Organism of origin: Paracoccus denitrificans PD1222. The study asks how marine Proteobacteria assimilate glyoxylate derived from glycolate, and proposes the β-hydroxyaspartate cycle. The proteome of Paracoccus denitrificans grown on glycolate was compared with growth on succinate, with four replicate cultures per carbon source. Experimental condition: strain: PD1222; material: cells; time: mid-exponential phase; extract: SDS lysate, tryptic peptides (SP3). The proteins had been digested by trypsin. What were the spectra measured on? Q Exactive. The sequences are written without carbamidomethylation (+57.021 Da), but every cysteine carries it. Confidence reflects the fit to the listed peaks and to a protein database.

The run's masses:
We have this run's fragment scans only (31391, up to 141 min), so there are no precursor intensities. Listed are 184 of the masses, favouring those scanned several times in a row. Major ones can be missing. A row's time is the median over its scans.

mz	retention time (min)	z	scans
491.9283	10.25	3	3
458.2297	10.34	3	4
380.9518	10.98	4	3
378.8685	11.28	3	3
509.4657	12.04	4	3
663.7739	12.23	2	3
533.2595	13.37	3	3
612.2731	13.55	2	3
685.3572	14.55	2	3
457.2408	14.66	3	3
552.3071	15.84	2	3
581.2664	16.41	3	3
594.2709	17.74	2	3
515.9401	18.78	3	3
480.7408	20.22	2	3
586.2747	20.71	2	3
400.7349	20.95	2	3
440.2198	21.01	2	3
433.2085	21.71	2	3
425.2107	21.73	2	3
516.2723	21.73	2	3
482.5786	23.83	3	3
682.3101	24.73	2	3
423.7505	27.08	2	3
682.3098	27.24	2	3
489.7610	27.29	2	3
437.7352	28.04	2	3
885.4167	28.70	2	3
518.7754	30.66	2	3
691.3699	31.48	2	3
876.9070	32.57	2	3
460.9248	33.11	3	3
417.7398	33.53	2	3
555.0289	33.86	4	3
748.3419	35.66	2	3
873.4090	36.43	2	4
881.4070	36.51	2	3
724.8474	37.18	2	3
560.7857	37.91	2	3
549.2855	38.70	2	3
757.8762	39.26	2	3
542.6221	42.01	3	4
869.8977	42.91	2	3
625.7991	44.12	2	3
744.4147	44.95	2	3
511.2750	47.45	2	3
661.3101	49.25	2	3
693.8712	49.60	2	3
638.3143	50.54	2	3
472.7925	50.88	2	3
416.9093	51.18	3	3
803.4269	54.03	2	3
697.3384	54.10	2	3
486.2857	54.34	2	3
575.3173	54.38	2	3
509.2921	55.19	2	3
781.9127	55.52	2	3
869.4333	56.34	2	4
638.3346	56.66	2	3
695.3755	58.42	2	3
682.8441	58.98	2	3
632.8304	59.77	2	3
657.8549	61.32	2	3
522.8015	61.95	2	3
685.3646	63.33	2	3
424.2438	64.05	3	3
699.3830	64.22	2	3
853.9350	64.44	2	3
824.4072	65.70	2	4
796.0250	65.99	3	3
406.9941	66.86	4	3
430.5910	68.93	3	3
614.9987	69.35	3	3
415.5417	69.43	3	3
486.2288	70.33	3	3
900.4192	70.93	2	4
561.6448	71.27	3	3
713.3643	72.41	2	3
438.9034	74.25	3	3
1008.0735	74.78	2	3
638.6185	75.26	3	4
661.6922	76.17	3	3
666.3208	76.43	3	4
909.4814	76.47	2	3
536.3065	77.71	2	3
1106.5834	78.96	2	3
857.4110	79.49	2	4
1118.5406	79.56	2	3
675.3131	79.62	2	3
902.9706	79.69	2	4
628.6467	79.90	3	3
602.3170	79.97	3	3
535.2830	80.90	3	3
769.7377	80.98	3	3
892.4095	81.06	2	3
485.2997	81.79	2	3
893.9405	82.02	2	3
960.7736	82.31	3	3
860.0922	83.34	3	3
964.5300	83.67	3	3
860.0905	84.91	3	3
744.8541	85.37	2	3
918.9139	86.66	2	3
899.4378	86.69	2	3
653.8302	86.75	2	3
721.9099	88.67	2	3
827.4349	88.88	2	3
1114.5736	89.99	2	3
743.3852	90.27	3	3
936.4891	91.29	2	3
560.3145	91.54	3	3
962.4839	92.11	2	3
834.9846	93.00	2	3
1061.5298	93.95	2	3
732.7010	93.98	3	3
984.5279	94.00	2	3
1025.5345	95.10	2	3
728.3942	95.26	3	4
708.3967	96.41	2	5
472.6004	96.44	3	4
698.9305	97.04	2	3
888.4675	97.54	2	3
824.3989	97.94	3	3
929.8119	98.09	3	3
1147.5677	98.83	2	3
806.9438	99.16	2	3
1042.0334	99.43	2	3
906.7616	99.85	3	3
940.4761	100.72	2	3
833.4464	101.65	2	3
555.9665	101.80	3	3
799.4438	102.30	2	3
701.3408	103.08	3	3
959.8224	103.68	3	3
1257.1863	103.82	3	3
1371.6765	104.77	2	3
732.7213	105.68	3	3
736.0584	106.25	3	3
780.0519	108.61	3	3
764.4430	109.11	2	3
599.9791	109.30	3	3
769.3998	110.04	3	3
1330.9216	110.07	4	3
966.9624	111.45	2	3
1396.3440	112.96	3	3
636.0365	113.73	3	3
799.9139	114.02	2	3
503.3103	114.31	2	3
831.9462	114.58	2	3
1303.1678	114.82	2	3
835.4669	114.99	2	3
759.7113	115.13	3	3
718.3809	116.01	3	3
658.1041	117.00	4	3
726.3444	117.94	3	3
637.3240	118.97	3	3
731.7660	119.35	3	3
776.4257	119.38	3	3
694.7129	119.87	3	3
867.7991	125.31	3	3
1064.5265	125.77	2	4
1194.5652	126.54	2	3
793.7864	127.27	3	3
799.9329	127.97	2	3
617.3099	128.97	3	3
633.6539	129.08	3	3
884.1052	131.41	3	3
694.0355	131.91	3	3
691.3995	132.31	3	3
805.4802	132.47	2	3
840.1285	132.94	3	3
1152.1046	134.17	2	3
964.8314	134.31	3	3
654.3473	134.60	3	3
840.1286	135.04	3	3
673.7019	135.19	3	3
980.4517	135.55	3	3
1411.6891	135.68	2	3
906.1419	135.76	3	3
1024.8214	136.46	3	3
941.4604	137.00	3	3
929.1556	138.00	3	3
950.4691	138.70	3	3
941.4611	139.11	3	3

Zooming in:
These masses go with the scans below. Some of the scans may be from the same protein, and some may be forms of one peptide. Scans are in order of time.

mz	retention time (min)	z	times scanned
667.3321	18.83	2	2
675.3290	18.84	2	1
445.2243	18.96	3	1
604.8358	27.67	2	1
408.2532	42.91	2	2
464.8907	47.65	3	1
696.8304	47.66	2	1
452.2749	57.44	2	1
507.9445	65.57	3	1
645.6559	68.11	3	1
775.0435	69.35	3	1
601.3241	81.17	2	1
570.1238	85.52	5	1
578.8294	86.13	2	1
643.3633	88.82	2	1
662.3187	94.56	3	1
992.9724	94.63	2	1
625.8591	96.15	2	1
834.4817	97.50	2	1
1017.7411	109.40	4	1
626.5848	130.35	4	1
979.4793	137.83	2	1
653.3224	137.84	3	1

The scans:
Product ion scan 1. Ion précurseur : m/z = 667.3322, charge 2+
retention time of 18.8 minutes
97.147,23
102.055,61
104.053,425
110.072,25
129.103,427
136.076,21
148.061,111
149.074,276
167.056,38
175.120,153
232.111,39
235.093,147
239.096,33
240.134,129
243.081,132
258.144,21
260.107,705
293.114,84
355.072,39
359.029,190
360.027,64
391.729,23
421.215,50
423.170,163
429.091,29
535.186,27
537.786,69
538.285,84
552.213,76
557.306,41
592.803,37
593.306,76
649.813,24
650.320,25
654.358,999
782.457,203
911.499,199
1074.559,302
Proposed sequence: MQYEKPGPVER - 99%
What each peak is:
102.055,imm. E
104.053,imm. M
136.076,imm. Y
175.120,y1
232.111,a2
240.134,int. EK-H2O
243.081,b2-NH3
258.144,int. EK
260.107,b2
293.114,int. YE
391.729,y7++
423.170,b3
535.186,b4-NH3
537.786,y9++
538.285,y9++ iso1
552.213,b4
557.306,y5
592.803,y10-H2O++
654.358,y6
782.457,y7
911.499,y8
1074.559,y9

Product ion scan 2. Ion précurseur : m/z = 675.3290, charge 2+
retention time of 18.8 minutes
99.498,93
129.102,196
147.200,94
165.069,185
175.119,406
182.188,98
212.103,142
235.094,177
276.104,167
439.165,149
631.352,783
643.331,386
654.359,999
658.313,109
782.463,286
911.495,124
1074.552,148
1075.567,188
Against scan 1, the neutral mass is about 15.99 Da heavier. Recurring here: scan 1's y1, y6, y7, y8 and y9. Shifted by that mass: scan 1's b2 to 276.104, b3 to 439.165.
Proposed sequence: M[Oxidation]QYEKPGPVER - 99%
What each peak is:
175.119,y1
212.103,b2-CH4SO
276.104,b2
439.165,b3
643.331,prec-CH4SO++
654.359,y6
782.463,y7
911.495,y8
1074.552,y9

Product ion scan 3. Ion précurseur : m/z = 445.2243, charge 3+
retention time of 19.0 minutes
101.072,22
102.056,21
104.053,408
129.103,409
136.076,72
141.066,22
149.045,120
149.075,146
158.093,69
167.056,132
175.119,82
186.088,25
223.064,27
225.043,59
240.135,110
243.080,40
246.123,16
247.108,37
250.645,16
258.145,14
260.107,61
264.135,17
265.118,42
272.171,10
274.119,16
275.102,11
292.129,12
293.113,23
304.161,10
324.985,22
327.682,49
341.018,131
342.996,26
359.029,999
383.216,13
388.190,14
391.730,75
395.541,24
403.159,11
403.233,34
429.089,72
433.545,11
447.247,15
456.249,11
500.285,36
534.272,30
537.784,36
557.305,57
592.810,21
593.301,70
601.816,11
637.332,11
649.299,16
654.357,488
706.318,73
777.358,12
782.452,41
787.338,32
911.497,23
Same neutral mass as scan 1, in a different charge state and at about the same time. Shared peaks include scan 1's b2, y1, y5, y6, y7, y7++, y8 and y9++.
Proposed sequence: MQYEKPGPVER - 99%
What each peak is:
101.072,imm. Q
102.056,imm. E
104.053,imm. M
136.076,imm. Y
158.093,y1-NH3
175.119,y1
243.080,b2-NH3
250.645,y4++
260.107,b2
304.161,y2
327.682,y6++
383.216,y7-NH3++
391.730,y7++
403.233,y3
447.247,y8-H2O++
456.249,y8++
500.285,y4
537.784,y9++
557.305,y5
592.810,y10-H2O++
593.301,y10-NH3++
601.816,y10++
637.332,y6-NH3
654.357,y6
777.358,b6
782.452,y7
911.497,y8

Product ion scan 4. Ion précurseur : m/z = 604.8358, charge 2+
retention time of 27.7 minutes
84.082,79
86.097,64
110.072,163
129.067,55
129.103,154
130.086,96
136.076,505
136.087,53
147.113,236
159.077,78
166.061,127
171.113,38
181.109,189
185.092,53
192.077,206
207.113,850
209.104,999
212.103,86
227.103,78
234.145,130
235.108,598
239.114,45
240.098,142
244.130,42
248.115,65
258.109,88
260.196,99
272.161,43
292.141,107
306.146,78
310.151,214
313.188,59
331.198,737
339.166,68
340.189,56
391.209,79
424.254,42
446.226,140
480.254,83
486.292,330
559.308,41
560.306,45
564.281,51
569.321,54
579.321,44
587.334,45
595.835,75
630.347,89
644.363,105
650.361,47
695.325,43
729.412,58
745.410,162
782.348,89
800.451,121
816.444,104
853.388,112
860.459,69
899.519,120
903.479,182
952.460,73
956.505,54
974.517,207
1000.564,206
Proposed sequence: AHTVAVAIDPSK - 99%
What each peak is:
84.082,imm. K-NH3
86.097,imm. L/I
110.072,imm. H
129.103,y1-H2O
130.086,y1-NH3
147.113,y1
171.113,int. VA
181.109,a2
185.092,int. PS
209.104,b2
234.145,y2
239.114,int. HT
272.161,int. TVA
292.141,b3-H2O
310.151,b3
313.188,y3-H2O
331.198,y3
391.209,b4-H2O
446.226,y4
480.254,b5
559.308,y5
560.306,y11-H2O++
569.321,y11++
579.321,b6
595.835,prec-H2O++
630.347,y6
650.361,b7
729.412,y7
800.451,y8
860.459,b9-H2O
899.519,y9
1000.564,y10
Probable second peptide in the scan: AYASATGTPEIK [z=2] - b2 235.108, y2 260.196, b3 306.146, y4 486.292, y6 644.363, y7 745.410, y8 816.444, y9 903.479, y10 974.517

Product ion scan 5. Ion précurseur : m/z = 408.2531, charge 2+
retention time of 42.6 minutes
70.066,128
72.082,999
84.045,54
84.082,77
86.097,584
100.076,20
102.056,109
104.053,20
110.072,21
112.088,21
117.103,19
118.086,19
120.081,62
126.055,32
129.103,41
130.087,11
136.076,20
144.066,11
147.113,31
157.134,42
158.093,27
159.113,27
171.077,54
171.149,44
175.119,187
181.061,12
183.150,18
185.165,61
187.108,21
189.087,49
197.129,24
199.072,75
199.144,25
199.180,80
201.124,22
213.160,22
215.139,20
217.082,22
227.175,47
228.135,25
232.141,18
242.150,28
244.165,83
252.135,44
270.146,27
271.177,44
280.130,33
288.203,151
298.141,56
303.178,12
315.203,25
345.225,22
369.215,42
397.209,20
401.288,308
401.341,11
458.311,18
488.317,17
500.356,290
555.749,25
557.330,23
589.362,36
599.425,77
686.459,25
Proposed sequence: ESVVILR - 99%
What each peak is:
72.082,imm. V
84.045,imm. E-H2O
86.097,imm. L/I
102.056,a1
112.088,imm. R-NH3
158.093,y1-NH3
159.113,int. SV-CO
171.149,int. VV-CO
175.119,y1
185.165,int. VI-CO
187.108,int. SV
189.087,a2
199.072,b2-H2O
199.144,int. VV
199.180,int. IL-CO
213.160,int. VI
217.082,b2
227.175,int. IL
271.177,y2-NH3
288.203,y2
298.141,b3-H2O
397.209,b4-H2O
401.288,y3
500.356,y4
599.425,y5
686.459,y6

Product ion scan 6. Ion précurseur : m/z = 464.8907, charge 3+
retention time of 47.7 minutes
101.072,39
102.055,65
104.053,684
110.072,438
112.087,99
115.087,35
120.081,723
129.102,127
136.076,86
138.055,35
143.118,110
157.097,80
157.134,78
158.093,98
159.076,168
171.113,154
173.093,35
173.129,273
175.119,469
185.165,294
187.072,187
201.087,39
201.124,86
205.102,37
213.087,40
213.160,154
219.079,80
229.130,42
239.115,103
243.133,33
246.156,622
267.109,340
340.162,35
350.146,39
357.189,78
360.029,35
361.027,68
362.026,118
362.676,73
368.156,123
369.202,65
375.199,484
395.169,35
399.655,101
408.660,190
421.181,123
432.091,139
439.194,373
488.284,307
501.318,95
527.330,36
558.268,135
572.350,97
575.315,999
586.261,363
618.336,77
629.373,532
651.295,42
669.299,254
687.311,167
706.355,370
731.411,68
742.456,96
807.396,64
Proposed sequence: HETAFTMSIEAR - 99%
What each peak is:
102.055,imm. E
104.053,imm. M
110.072,imm. H
112.087,imm. R-NH3
120.081,imm. F
158.093,y1-NH3
173.093,int. TA
173.129,int. SI-CO
175.119,y1
201.087,int. EA
201.124,int. SI
219.079,int. MS
229.130,y2-NH3
239.115,a2
243.133,int. IE
246.156,y2
267.109,b2
340.162,a3
350.146,b3-H2O
357.189,y3-H2O
368.156,b3
375.199,y3
421.181,b4-H2O
439.194,b4
488.284,y4
558.268,a5
575.315,y5
586.261,b5
669.299,b6-H2O
687.311,b6
706.355,y6
807.396,y7

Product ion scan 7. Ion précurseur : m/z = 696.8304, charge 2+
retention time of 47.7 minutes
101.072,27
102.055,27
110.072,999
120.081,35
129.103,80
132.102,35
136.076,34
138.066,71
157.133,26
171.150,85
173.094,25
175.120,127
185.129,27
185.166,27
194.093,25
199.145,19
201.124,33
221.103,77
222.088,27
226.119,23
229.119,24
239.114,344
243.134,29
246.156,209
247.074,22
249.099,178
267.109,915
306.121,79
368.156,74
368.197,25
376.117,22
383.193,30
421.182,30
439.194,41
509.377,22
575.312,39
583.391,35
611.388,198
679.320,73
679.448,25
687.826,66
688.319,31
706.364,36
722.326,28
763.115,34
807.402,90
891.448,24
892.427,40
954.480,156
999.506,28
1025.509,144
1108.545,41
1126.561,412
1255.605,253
The same neutral mass as scan 6, in a different charge state and at about the same time. The peaks in common include scan 6's b2, b3, b4, y1, y2, y5, y6 and y7.
Proposed sequence: HETAFTMSIEAR - 99%
What each peak is:
102.055,imm. E
110.072,imm. H
120.081,imm. F
173.094,int. TA
175.120,y1
201.124,int. SI
239.114,a2
243.134,int. IE
246.156,y2
249.099,b2-H2O
267.109,b2
368.156,b3
421.182,b4-H2O
439.194,b4
575.312,y5
687.826,prec-H2O++
688.319,prec-NH3++
706.364,y6
807.402,y7
954.480,y8
1025.509,y9
1108.545,y10-H2O
1126.561,y10
1255.605,y11

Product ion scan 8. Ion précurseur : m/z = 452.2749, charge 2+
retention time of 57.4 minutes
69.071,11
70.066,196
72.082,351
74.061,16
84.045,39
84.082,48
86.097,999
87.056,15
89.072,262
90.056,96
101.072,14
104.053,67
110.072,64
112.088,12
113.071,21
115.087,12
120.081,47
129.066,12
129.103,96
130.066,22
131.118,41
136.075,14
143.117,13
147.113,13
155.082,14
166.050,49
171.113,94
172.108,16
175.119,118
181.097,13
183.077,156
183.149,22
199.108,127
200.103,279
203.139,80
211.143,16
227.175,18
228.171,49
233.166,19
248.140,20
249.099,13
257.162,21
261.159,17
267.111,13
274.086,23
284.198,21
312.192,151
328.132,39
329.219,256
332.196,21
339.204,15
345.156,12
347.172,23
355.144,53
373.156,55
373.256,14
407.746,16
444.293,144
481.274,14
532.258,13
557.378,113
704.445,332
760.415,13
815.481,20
Proposed sequence: AQFLAVVR - 99%
What each peak is:
72.082,imm. V
84.045,imm. Q-NH3
86.097,imm. L/I
101.072,imm. Q
112.088,imm. R-NH3
120.081,imm. F
143.117,int. AV-CO
171.113,int. AV
172.108,a2
175.119,y1
183.077,b2-NH3
200.103,b2
233.166,int. FL-CO
257.162,y2-NH3
261.159,int. FL
284.198,int. LAV
332.196,int. FLA
347.172,b3
373.256,y3
444.293,y4
557.378,y5
704.445,y6
815.481,y7-NH3

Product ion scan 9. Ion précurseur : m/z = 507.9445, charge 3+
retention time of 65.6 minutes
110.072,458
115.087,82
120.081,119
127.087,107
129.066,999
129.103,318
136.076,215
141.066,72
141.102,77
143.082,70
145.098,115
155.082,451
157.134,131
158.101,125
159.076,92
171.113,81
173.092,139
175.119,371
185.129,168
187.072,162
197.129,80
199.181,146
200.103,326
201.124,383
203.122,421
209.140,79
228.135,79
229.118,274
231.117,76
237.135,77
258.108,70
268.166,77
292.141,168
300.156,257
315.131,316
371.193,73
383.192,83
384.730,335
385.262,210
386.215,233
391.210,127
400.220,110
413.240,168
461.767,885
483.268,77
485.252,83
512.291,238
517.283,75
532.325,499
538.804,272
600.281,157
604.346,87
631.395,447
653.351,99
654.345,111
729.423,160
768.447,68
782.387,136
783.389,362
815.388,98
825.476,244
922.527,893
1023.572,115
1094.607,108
Proposed sequence: GAADIATPGHVFPLR - 99%
What each peak is:
110.072,imm. H
115.087,int. AA-CO
120.081,imm. F
127.087,int. PG-CO
129.066,b2
143.082,int. AA
145.098,int. AT-CO
155.082,int. PG
157.134,int. IA-CO
159.076,int. AD-CO
173.092,int. AT
175.119,y1
185.129,int. IA
187.072,int. AD
200.103,b3
201.124,int. DI-CO
209.140,int. HV-CO
229.118,int. DI
237.135,int. HV
258.108,int. AAD
292.141,int. PGH
300.156,int. ADI
315.131,b4
371.193,int. AADI
384.730,y6++
391.210,int. PGHV
413.240,y7++
461.767,y8++
512.291,y9++
532.325,y4
538.804,y10-H2O++
604.346,y11++
631.395,y5
653.351,y12-NH3++
768.447,y6
825.476,y7
922.527,y8
1023.572,y9
1094.607,y10

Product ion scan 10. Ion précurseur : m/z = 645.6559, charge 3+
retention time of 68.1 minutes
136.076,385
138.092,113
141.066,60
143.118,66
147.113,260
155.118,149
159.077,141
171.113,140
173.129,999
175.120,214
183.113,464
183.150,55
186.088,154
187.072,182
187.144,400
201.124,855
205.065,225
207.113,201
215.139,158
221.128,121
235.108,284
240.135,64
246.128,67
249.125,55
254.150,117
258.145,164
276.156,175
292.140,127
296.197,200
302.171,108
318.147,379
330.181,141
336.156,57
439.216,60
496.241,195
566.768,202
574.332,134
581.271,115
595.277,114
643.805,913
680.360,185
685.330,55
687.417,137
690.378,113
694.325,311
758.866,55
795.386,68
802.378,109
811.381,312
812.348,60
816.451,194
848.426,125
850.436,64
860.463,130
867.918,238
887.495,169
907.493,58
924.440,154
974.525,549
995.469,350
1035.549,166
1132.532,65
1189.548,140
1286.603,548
Proposed sequence: VTLSFTPGHAEDALGYEK - 99%
What each peak is:
136.076,imm. Y
143.118,int. LG-CO
147.113,y1
159.077,int. DA-CO
171.113,int. LG
173.129,a2
183.113,b2-H2O
187.072,int. DA
187.144,int. TL-CO
201.124,b2
207.113,int. SF-CO
215.139,int. TL
221.128,int. FT-CO
235.108,int. SF
249.125,int. FT
258.145,y2-H2O
276.156,y2
292.140,int. PGH
296.197,b3-H2O
302.171,int. TLS
336.156,int. SFT
439.216,y3
496.241,y4
566.768,y10++
595.277,y11++
643.805,y12++
680.360,y6
685.330,y13-H2O++
694.325,y13++
758.866,y14-H2O++
795.386,y7
802.378,y15-H2O++
811.381,y15++
867.918,y16++
924.440,y8
995.469,y9
1132.532,y10
1189.548,y11
1286.603,y12
Probable second peptide in the scan: M[Oxidation]GLSAELANTLR [z=2] - y1 175.120, b2 205.065, b3 318.147, y5 574.332, y6 687.417, y8 887.495, y9 974.525

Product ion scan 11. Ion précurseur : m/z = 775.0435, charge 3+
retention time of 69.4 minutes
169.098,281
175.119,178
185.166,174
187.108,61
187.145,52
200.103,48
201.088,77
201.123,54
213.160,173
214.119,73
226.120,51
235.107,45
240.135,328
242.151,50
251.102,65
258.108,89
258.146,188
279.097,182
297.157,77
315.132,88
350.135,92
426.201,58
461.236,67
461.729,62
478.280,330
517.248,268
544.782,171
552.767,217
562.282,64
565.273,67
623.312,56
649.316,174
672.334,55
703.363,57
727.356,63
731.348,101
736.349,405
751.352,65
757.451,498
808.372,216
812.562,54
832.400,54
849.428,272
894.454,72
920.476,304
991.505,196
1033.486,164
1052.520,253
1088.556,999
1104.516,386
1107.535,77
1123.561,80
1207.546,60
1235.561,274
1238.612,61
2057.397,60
Proposed sequence: ADLGAHWGPQAMPAALSSTGEQK - 99%
What each peak is:
169.098,int. PA
200.103,int. QA
201.123,int. LS
226.120,int. PQ
240.135,int. PAA
242.151,int. LGA
258.108,int. EQ
258.146,y2-NH3
297.157,int. PQA
315.132,int. GEQ
461.236,y4
517.248,b10++
544.782,y11++
552.767,b11++
562.282,y5
565.273,b6
649.316,y6
736.349,y7
751.352,b7
808.372,b8
832.400,y8-NH3
849.428,y8
920.476,y9
991.505,y10
1033.486,b10
1088.556,y11
1104.516,b11
1235.561,b12

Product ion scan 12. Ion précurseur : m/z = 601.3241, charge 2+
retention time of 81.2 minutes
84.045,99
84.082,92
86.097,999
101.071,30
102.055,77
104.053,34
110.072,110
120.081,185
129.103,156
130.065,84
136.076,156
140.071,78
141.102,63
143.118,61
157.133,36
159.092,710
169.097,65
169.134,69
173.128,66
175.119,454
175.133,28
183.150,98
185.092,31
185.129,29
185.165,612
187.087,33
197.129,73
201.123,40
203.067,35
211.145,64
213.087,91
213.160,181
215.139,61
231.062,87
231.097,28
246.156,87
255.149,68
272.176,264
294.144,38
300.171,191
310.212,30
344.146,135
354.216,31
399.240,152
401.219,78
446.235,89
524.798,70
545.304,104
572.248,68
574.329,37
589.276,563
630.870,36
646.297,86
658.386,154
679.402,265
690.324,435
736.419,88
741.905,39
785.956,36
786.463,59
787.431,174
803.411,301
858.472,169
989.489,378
Proposed sequence: VIWLTPAMDR - 99%
What each peak is:
86.097,imm. L/I
104.053,imm. M
141.102,int. PA-CO
159.092,imm. W
169.097,int. PA
175.119,y1
185.165,a2
197.129,int. LT-H2O
213.160,b2
215.139,int. LT
272.176,int. IW-CO
300.171,int. IW
399.240,b3
401.219,int. WLT
572.248,y5-NH3
589.276,y5
690.324,y6
803.411,y7
989.489,y8
Probable second peptide in the scan: DDLAELVAEAR [z=2] - b2 231.062, y2 246.156, b3 344.146, y4 446.235, y5 545.304, y6 658.386, y7 787.431, y8 858.472

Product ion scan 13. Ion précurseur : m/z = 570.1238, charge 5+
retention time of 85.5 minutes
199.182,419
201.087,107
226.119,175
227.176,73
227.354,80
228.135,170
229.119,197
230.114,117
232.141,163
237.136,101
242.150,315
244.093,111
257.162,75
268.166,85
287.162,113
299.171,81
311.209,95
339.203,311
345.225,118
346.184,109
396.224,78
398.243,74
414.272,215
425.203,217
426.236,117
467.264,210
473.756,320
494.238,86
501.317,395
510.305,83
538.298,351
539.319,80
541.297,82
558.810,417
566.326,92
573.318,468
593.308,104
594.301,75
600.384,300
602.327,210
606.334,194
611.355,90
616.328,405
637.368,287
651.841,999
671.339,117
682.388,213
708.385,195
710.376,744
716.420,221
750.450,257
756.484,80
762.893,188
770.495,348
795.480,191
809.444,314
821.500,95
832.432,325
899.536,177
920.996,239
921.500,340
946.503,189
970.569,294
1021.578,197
Proposed sequence: APGLAGAVLAGKPSAGLIADGIHVHPAVMR - 99%
What each peak is:
199.182,int. LI-CO
226.119,b3
227.176,int. LI
228.135,int. GAV
237.136,int. HV
244.093,int. ADG
257.162,int. AGK
268.166,int. PGL
287.162,y5++
299.171,int. GLAG
311.209,a4
339.203,b4
396.224,int. PGLAG
426.236,int. PSAGL
467.264,b6
473.756,y8++
510.305,a7
538.298,b7
539.319,int. PSAGLI
558.810,y10++
573.318,y5
616.328,y11++
637.368,b8
651.841,y12++
708.385,y13++
710.376,y6
716.420,b17++
750.450,b9
809.444,y7
920.996,y18++
921.500,y18++ iso1
946.503,y8
Probable second peptide in the scan: VAAEGLVGVAVR [z=2] - b3 242.150, y3 345.225, y5 501.317, b6 541.297, y6 600.384, y8 770.495, y9 899.536, y10 970.569

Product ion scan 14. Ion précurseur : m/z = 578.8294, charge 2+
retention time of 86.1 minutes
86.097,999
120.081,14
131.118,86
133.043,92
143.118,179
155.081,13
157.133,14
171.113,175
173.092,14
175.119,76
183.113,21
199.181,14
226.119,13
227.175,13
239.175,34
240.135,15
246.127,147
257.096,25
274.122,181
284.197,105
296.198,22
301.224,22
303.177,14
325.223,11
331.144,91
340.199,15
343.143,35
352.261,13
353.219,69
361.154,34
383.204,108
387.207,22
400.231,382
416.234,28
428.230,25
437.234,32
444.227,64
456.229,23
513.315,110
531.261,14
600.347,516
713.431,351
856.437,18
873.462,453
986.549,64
Proposed sequence: GLICLSLPGAR - 99%
What each peak is:
86.097,imm. L/I
133.043,imm. C(cam)
143.118,a2
155.081,int. PG
171.113,b2
175.119,y1
199.181,int. LI-CO
226.119,int. PGA
227.175,int. LI
246.127,int. IC-CO
274.122,int. IC
284.197,b3
303.177,y3
343.143,int. CLS-H2O
361.154,int. CLS
383.204,y4-NH3
387.207,int. LIC
400.231,y4
416.234,a4
428.230,y8-H2O++
437.234,y8++
444.227,b4
513.315,y5
600.347,y6
713.431,y7
856.437,y8-NH3
873.462,y8
986.549,y9

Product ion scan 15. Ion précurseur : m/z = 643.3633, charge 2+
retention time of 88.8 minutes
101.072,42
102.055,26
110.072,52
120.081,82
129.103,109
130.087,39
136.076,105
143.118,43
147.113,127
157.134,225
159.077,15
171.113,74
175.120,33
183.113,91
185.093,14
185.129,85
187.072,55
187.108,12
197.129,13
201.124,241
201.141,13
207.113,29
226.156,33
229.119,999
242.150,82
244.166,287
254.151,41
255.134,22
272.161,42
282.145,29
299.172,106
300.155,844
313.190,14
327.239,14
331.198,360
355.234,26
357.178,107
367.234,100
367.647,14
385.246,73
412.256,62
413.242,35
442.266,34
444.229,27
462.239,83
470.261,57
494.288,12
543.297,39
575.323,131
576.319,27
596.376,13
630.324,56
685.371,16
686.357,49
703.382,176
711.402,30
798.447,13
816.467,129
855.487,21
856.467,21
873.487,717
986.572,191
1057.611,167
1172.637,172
Proposed sequence: IDALGLQLMSPK - 99%
What each peak is:
101.072,imm. Q
129.103,y1-H2O
130.087,y1-NH3
143.118,int. LG-CO
147.113,y1
157.134,int. AL-CO
159.077,int. DA-CO
171.113,int. LG
185.093,int. SP
185.129,int. AL
187.072,int. DA
201.124,a2
226.156,y2-H2O
229.119,b2
242.150,int. LQ
244.166,y2
272.161,a3
282.145,b3-H2O
299.172,int. GLQ
300.155,b3
313.190,y3-H2O
331.198,y3
355.234,int. LQL
357.178,int. DALG
385.246,a4
412.256,int. LGLQ
413.242,b4
442.266,a5
444.229,y4-H2O
462.239,y4
470.261,b5
575.323,y5
685.371,y6-H2O
686.357,y6-NH3
703.382,y6
711.402,b7
816.467,y7
856.467,y8-NH3
873.487,y8
986.572,y9
1057.611,y10
1172.637,y11

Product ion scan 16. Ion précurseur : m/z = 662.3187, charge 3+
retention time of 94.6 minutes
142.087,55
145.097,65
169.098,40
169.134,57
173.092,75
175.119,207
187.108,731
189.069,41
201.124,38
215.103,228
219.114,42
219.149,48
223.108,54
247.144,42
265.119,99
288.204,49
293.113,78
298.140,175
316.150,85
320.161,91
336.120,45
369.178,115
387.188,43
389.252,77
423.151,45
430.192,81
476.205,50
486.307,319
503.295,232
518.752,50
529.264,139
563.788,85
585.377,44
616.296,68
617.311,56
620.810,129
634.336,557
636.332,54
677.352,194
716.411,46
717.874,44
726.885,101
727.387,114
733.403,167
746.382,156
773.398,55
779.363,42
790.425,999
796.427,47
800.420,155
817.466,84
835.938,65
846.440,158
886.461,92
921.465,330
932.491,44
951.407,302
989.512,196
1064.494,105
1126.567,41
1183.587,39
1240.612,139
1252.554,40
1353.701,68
Proposed sequence: ADKDVSYGDLMGVMNTLR - 99%
What each peak is:
169.098,int. VS-H2O
175.119,y1
187.108,int. VS
189.069,int. MG
288.204,y2
298.140,b3-NH3
336.120,int. YGD
389.252,y3
423.151,int. SYGD
430.192,b4
476.205,b9++
503.295,y4
529.264,b5
616.296,b6
617.311,y5-NH3
634.336,y5
733.403,y6
773.398,y7-NH3
779.363,b7
790.425,y7
921.465,y8
951.407,b9
1064.494,b10
1252.554,b12
Probable second peptide in the scan: DVTAFVLGGHGDTMVPLTR [z=3] - b2 215.103, b3 316.150, b4 387.188, y4 486.307, y5 585.377, y6 716.411, y7 817.466, y8 932.491, y9 989.512, y10 1126.567, y11 1183.587, y12 1240.612, y13 1353.701

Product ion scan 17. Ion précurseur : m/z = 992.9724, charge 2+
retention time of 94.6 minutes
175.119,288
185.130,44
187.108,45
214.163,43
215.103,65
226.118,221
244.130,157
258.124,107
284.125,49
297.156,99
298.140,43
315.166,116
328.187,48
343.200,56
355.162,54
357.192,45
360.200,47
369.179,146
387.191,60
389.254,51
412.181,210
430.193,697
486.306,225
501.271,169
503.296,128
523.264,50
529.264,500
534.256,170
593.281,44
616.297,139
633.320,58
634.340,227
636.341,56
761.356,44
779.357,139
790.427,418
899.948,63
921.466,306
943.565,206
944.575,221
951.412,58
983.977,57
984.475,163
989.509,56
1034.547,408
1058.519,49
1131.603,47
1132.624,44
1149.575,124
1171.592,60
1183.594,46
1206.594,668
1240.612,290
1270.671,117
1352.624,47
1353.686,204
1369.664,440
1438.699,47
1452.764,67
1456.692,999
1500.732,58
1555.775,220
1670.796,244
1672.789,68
Same neutral mass as scan 16, in a different charge state and at about the same time. Recurring here: scan 16's b7, b9, y1, y3, y4, y5, y7 and y8.
Proposed sequence: ADKDVSYGDLMGVMNTLR - 90%
What each peak is:
175.119,y1
187.108,int. VS
244.130,int. DK
297.156,b3-H2O
298.140,b3-NH3
315.166,b3
343.200,int. KDV
389.254,y3
412.181,b4-H2O
430.193,b4
501.271,a5
503.296,y4
529.264,b5
616.297,b6
634.340,y5
761.356,b7-H2O
779.357,b7
790.427,y7
899.948,y16++
921.466,y8
951.412,b9
983.977,prec-H2O++
984.475,prec-NH3++
1034.547,y9
1149.575,y10
1206.594,y11
1352.624,y12-NH3
1369.664,y12
1438.699,y13-H2O
1456.692,y13
1555.775,y14
1670.796,y15
Probable second peptide in the scan: DVTAFVLGGHGDTMVPLTR [z=2] - b2 215.103, b4 387.191, y4 486.306, b5 534.256, y9 989.509, y11 1183.594, y12 1240.612, y14 1452.764

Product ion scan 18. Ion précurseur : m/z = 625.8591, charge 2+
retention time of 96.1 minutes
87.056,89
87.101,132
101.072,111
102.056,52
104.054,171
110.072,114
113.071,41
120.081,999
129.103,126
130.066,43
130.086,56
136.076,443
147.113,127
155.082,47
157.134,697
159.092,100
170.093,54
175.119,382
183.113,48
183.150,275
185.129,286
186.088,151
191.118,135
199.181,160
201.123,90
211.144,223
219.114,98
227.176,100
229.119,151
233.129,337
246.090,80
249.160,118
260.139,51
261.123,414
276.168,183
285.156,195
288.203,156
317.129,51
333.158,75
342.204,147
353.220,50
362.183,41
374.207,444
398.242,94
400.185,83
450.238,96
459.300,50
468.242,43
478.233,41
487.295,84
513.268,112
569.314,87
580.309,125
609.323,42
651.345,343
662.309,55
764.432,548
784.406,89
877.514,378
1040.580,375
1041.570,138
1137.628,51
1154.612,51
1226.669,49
Proposed sequence: LPYIIAYELR - 99%
What each peak is:
102.056,imm. E
136.076,imm. Y
175.119,y1
183.150,a2
211.144,b2
288.203,y2
374.207,b3
459.300,a4
487.295,b4
569.314,y9++
580.309,y4
651.345,y5
764.432,y6
877.514,y7
1040.580,y8
1137.628,y9

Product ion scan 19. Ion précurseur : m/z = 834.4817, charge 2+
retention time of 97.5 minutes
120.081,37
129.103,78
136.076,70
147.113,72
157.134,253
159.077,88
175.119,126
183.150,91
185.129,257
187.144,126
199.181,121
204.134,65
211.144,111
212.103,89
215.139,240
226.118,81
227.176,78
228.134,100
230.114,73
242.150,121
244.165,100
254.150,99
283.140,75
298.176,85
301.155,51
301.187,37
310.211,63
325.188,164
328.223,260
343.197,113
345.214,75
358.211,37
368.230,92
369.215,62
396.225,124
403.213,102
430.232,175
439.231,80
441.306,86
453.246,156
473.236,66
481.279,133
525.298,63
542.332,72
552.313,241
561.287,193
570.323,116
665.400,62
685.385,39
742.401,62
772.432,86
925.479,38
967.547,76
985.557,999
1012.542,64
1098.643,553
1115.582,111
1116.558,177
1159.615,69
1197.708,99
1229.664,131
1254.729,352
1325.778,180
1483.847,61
Proposed sequence: ALGTAGVLPTLITDTPK - 99%
What each peak is:
129.103,y1-H2O
147.113,y1
157.134,a2
159.077,int. GT
183.150,int. LP-CO
185.129,b2
187.144,int. TL-CO
199.181,int. LI-CO
211.144,int. LP
212.103,int. GTA-H2O
215.139,int. TL
227.176,int. LI
228.134,int. AGV
230.114,int. GTA
242.150,b3
244.165,y2
310.211,int. VLP
325.188,b4-H2O
328.223,int. TLI
343.197,b4
345.214,y3
396.225,b5-H2O
453.246,b6-H2O
542.332,a7
552.313,b7-H2O
561.287,y5
570.323,b7
665.400,b8-H2O
967.547,y9-H2O
985.557,y9
1098.643,y10
1197.708,y11
1254.729,y12
1325.778,y13
1483.847,y15

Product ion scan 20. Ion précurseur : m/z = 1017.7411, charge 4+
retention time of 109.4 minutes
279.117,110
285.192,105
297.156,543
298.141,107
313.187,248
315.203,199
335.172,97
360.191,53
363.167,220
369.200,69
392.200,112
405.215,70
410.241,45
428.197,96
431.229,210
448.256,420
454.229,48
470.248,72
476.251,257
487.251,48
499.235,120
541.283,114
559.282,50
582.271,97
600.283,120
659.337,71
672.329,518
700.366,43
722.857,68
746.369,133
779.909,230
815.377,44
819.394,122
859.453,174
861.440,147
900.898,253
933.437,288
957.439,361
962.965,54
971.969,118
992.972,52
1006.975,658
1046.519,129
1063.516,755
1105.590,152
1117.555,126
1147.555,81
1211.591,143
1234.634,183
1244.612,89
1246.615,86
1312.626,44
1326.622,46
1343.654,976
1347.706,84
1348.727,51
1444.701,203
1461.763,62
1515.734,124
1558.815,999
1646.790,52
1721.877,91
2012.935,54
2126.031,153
Proposed sequence: MFILVDHEDRENEGDLVIPAQMATPEAINFMATHGR - 99%
What each peak is:
279.117,b2
297.156,int. PAQ
298.141,int. PEA
369.200,y3
392.200,b3
410.241,int. IPAQ
428.197,int. PAQM
470.248,y4
499.235,int. PAQMA
541.283,y5
559.282,y10++
600.283,int. PAQMAT
672.329,y6
722.857,y13++
815.377,y15-NH3++
819.394,y7
900.898,b15++
933.437,y8
957.439,b16++
962.965,y18-H2O++
971.969,y18++
1006.975,b17++
1046.519,y9
1063.516,b18++
1117.555,y10
1147.555,b20++
1211.591,b21++
1312.626,b23++
1326.622,y12-NH3
1343.654,y12
1444.701,y13
1515.734,y14
1646.790,y15
2012.935,b17
2126.031,b18

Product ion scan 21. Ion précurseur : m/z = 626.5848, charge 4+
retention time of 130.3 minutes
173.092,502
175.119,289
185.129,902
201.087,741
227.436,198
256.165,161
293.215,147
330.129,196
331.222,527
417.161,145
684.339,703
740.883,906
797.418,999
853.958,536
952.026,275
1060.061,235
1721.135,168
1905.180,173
Proposed sequence: ALAEESPVLLLDEVAAHLDADRR - 90%
What each peak is:
173.092,int. AE-CO
175.119,y1
185.129,b2
201.087,int. AE
256.165,b3
330.129,int. AEE
331.222,y2
417.161,int. AEES
684.339,y12++
740.883,y13++
853.958,y15++
952.026,y17++
1060.061,y19++

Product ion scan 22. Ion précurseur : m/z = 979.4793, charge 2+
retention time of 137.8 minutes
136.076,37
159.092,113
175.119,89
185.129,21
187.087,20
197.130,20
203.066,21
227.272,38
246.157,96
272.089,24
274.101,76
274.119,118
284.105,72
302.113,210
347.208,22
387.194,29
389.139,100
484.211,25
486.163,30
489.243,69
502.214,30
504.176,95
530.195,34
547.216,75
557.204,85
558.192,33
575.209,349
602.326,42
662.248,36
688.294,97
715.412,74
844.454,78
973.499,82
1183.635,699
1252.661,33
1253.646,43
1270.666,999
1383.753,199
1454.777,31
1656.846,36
Proposed sequence: DWSDAISPIEEIINEAR - 99%
What each peak is:
159.092,imm. W
175.119,y1
185.129,int. AI
203.066,int. SD
246.157,y2
274.119,a2
284.105,b2-H2O
302.113,b2
486.163,b4-H2O
489.243,y4
504.176,b4
547.216,a5
557.204,b5-H2O
575.209,b5
602.326,y5
688.294,b6
715.412,y6
844.454,y7
973.499,y8
1183.635,y10
1252.661,y11-H2O
1253.646,y11-NH3
1270.666,y11
1383.753,y12
1454.777,y13
1656.846,y15

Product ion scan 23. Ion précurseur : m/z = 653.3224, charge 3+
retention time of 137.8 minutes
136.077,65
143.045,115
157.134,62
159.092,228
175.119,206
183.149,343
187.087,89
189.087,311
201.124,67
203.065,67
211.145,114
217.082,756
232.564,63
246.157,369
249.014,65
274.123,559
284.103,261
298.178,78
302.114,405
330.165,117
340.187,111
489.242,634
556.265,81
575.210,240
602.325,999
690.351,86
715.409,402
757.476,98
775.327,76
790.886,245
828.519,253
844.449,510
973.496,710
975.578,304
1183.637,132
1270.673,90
The same neutral mass as scan 22, in a different charge state and at about the same time. Recurring here: scan 22's y2, y4, y5, y6, y7, y8, y10 and y11.
Proposed sequence: DWSDAISPIEEIINEAR - 99%
What each peak is:
159.092,imm. W
175.119,y1
183.149,int. PI-CO
201.124,int. IS
203.065,int. SD
211.145,int. PI
246.157,y2
284.103,b2-H2O
298.178,int. ISP
302.114,b2
340.187,int. PIE
489.242,y4
575.210,b5
602.325,y5
715.409,y6
775.327,b7
844.449,y7
973.496,y8
1183.637,y10
1270.673,y11

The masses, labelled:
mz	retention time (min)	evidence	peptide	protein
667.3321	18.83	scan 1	MQYEKPGPVER	ribB
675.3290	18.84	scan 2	M[Oxidation]QYEKPGPVER	ribB
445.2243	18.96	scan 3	MQYEKPGPVER	ribB
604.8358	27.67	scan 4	AHTVAVAIDPSK	ribB
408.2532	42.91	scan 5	ESVVILR	Plasmid stabilization system (A1AYB7)
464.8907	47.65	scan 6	HETAFTMSIEAR	ribB
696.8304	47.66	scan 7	HETAFTMSIEAR	ribB
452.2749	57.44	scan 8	AQFLAVVR	recF
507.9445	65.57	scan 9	GAADIATPGHVFPLR	ribB
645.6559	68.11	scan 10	VTLSFTPGHAEDALGYEK	recF
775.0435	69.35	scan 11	ADLGAHWGPQAMPAALSSTGEQK	recF
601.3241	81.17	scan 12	VIWLTPAMDR	recF
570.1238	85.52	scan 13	APGLAGAVLAGKPSAGLIADGIHVHPAVMR	N-acetylglucosamine 6-phosphate deacetylase (A1B4X0)
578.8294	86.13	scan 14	GLICLSLPGAR	ribB
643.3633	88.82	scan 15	IDALGLQLMSPK	ribB
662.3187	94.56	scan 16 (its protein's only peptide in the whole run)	ADKDVSYGDLMGVMNTLR	Biopolymer transport protein ExbD (A1AZZ4) (rests on one peptide)
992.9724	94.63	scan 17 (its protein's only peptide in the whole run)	ADKDVSYGDLMGVMNTLR	Biopolymer transport protein ExbD (A1AZZ4) (rests on one peptide)
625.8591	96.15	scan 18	LPYIIAYELR	Plasmid stabilization system (A1AYB7)
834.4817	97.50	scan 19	ALGTAGVLPTLITDTPK	N-acetylglucosamine 6-phosphate deacetylase (A1B4X0)
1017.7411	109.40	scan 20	MFILVDHEDRENEGDLVIPAQMATPEAINFMATHGR	ribB
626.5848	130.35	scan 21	ALAEESPVLLLDEVAAHLDADRR	recF
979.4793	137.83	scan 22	DWSDAISPIEEIINEAR	ribB
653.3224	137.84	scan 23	DWSDAISPIEEIINEAR	ribB

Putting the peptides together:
- Scans 1, 2, 3, 4, 6, 7, 9, 14, 15, 20, 22 and 23: 8 peptides of 3,4-dihydroxy-2-butanone 4-phosphate synthase (ribB, A1B2B1). These scans cover residues 1-28, 32-90, 95-106 and 119-145 of its 372 residues.
- Scans 5 and 18: 2 peptides of Plasmid stabilization system (Pden_0144, A1AYB7). These scans cover residues 66-75 and 81-87 of its 102 residues.
- Scans 8, 10, 11, 12 and 21: 5 peptides of DNA replication and repair protein RecF (recF, A1B5X5). These scans cover residues 110-119, 135-152, 253-275, 288-310 and 341-348 of its 358 residues.
- Scans 13 and 19: 2 peptides of N-acetylglucosamine 6-phosphate deacetylase (Pden_2477, A1B4X0). These scans cover residues 85-101 and 226-255 of its 373 residues.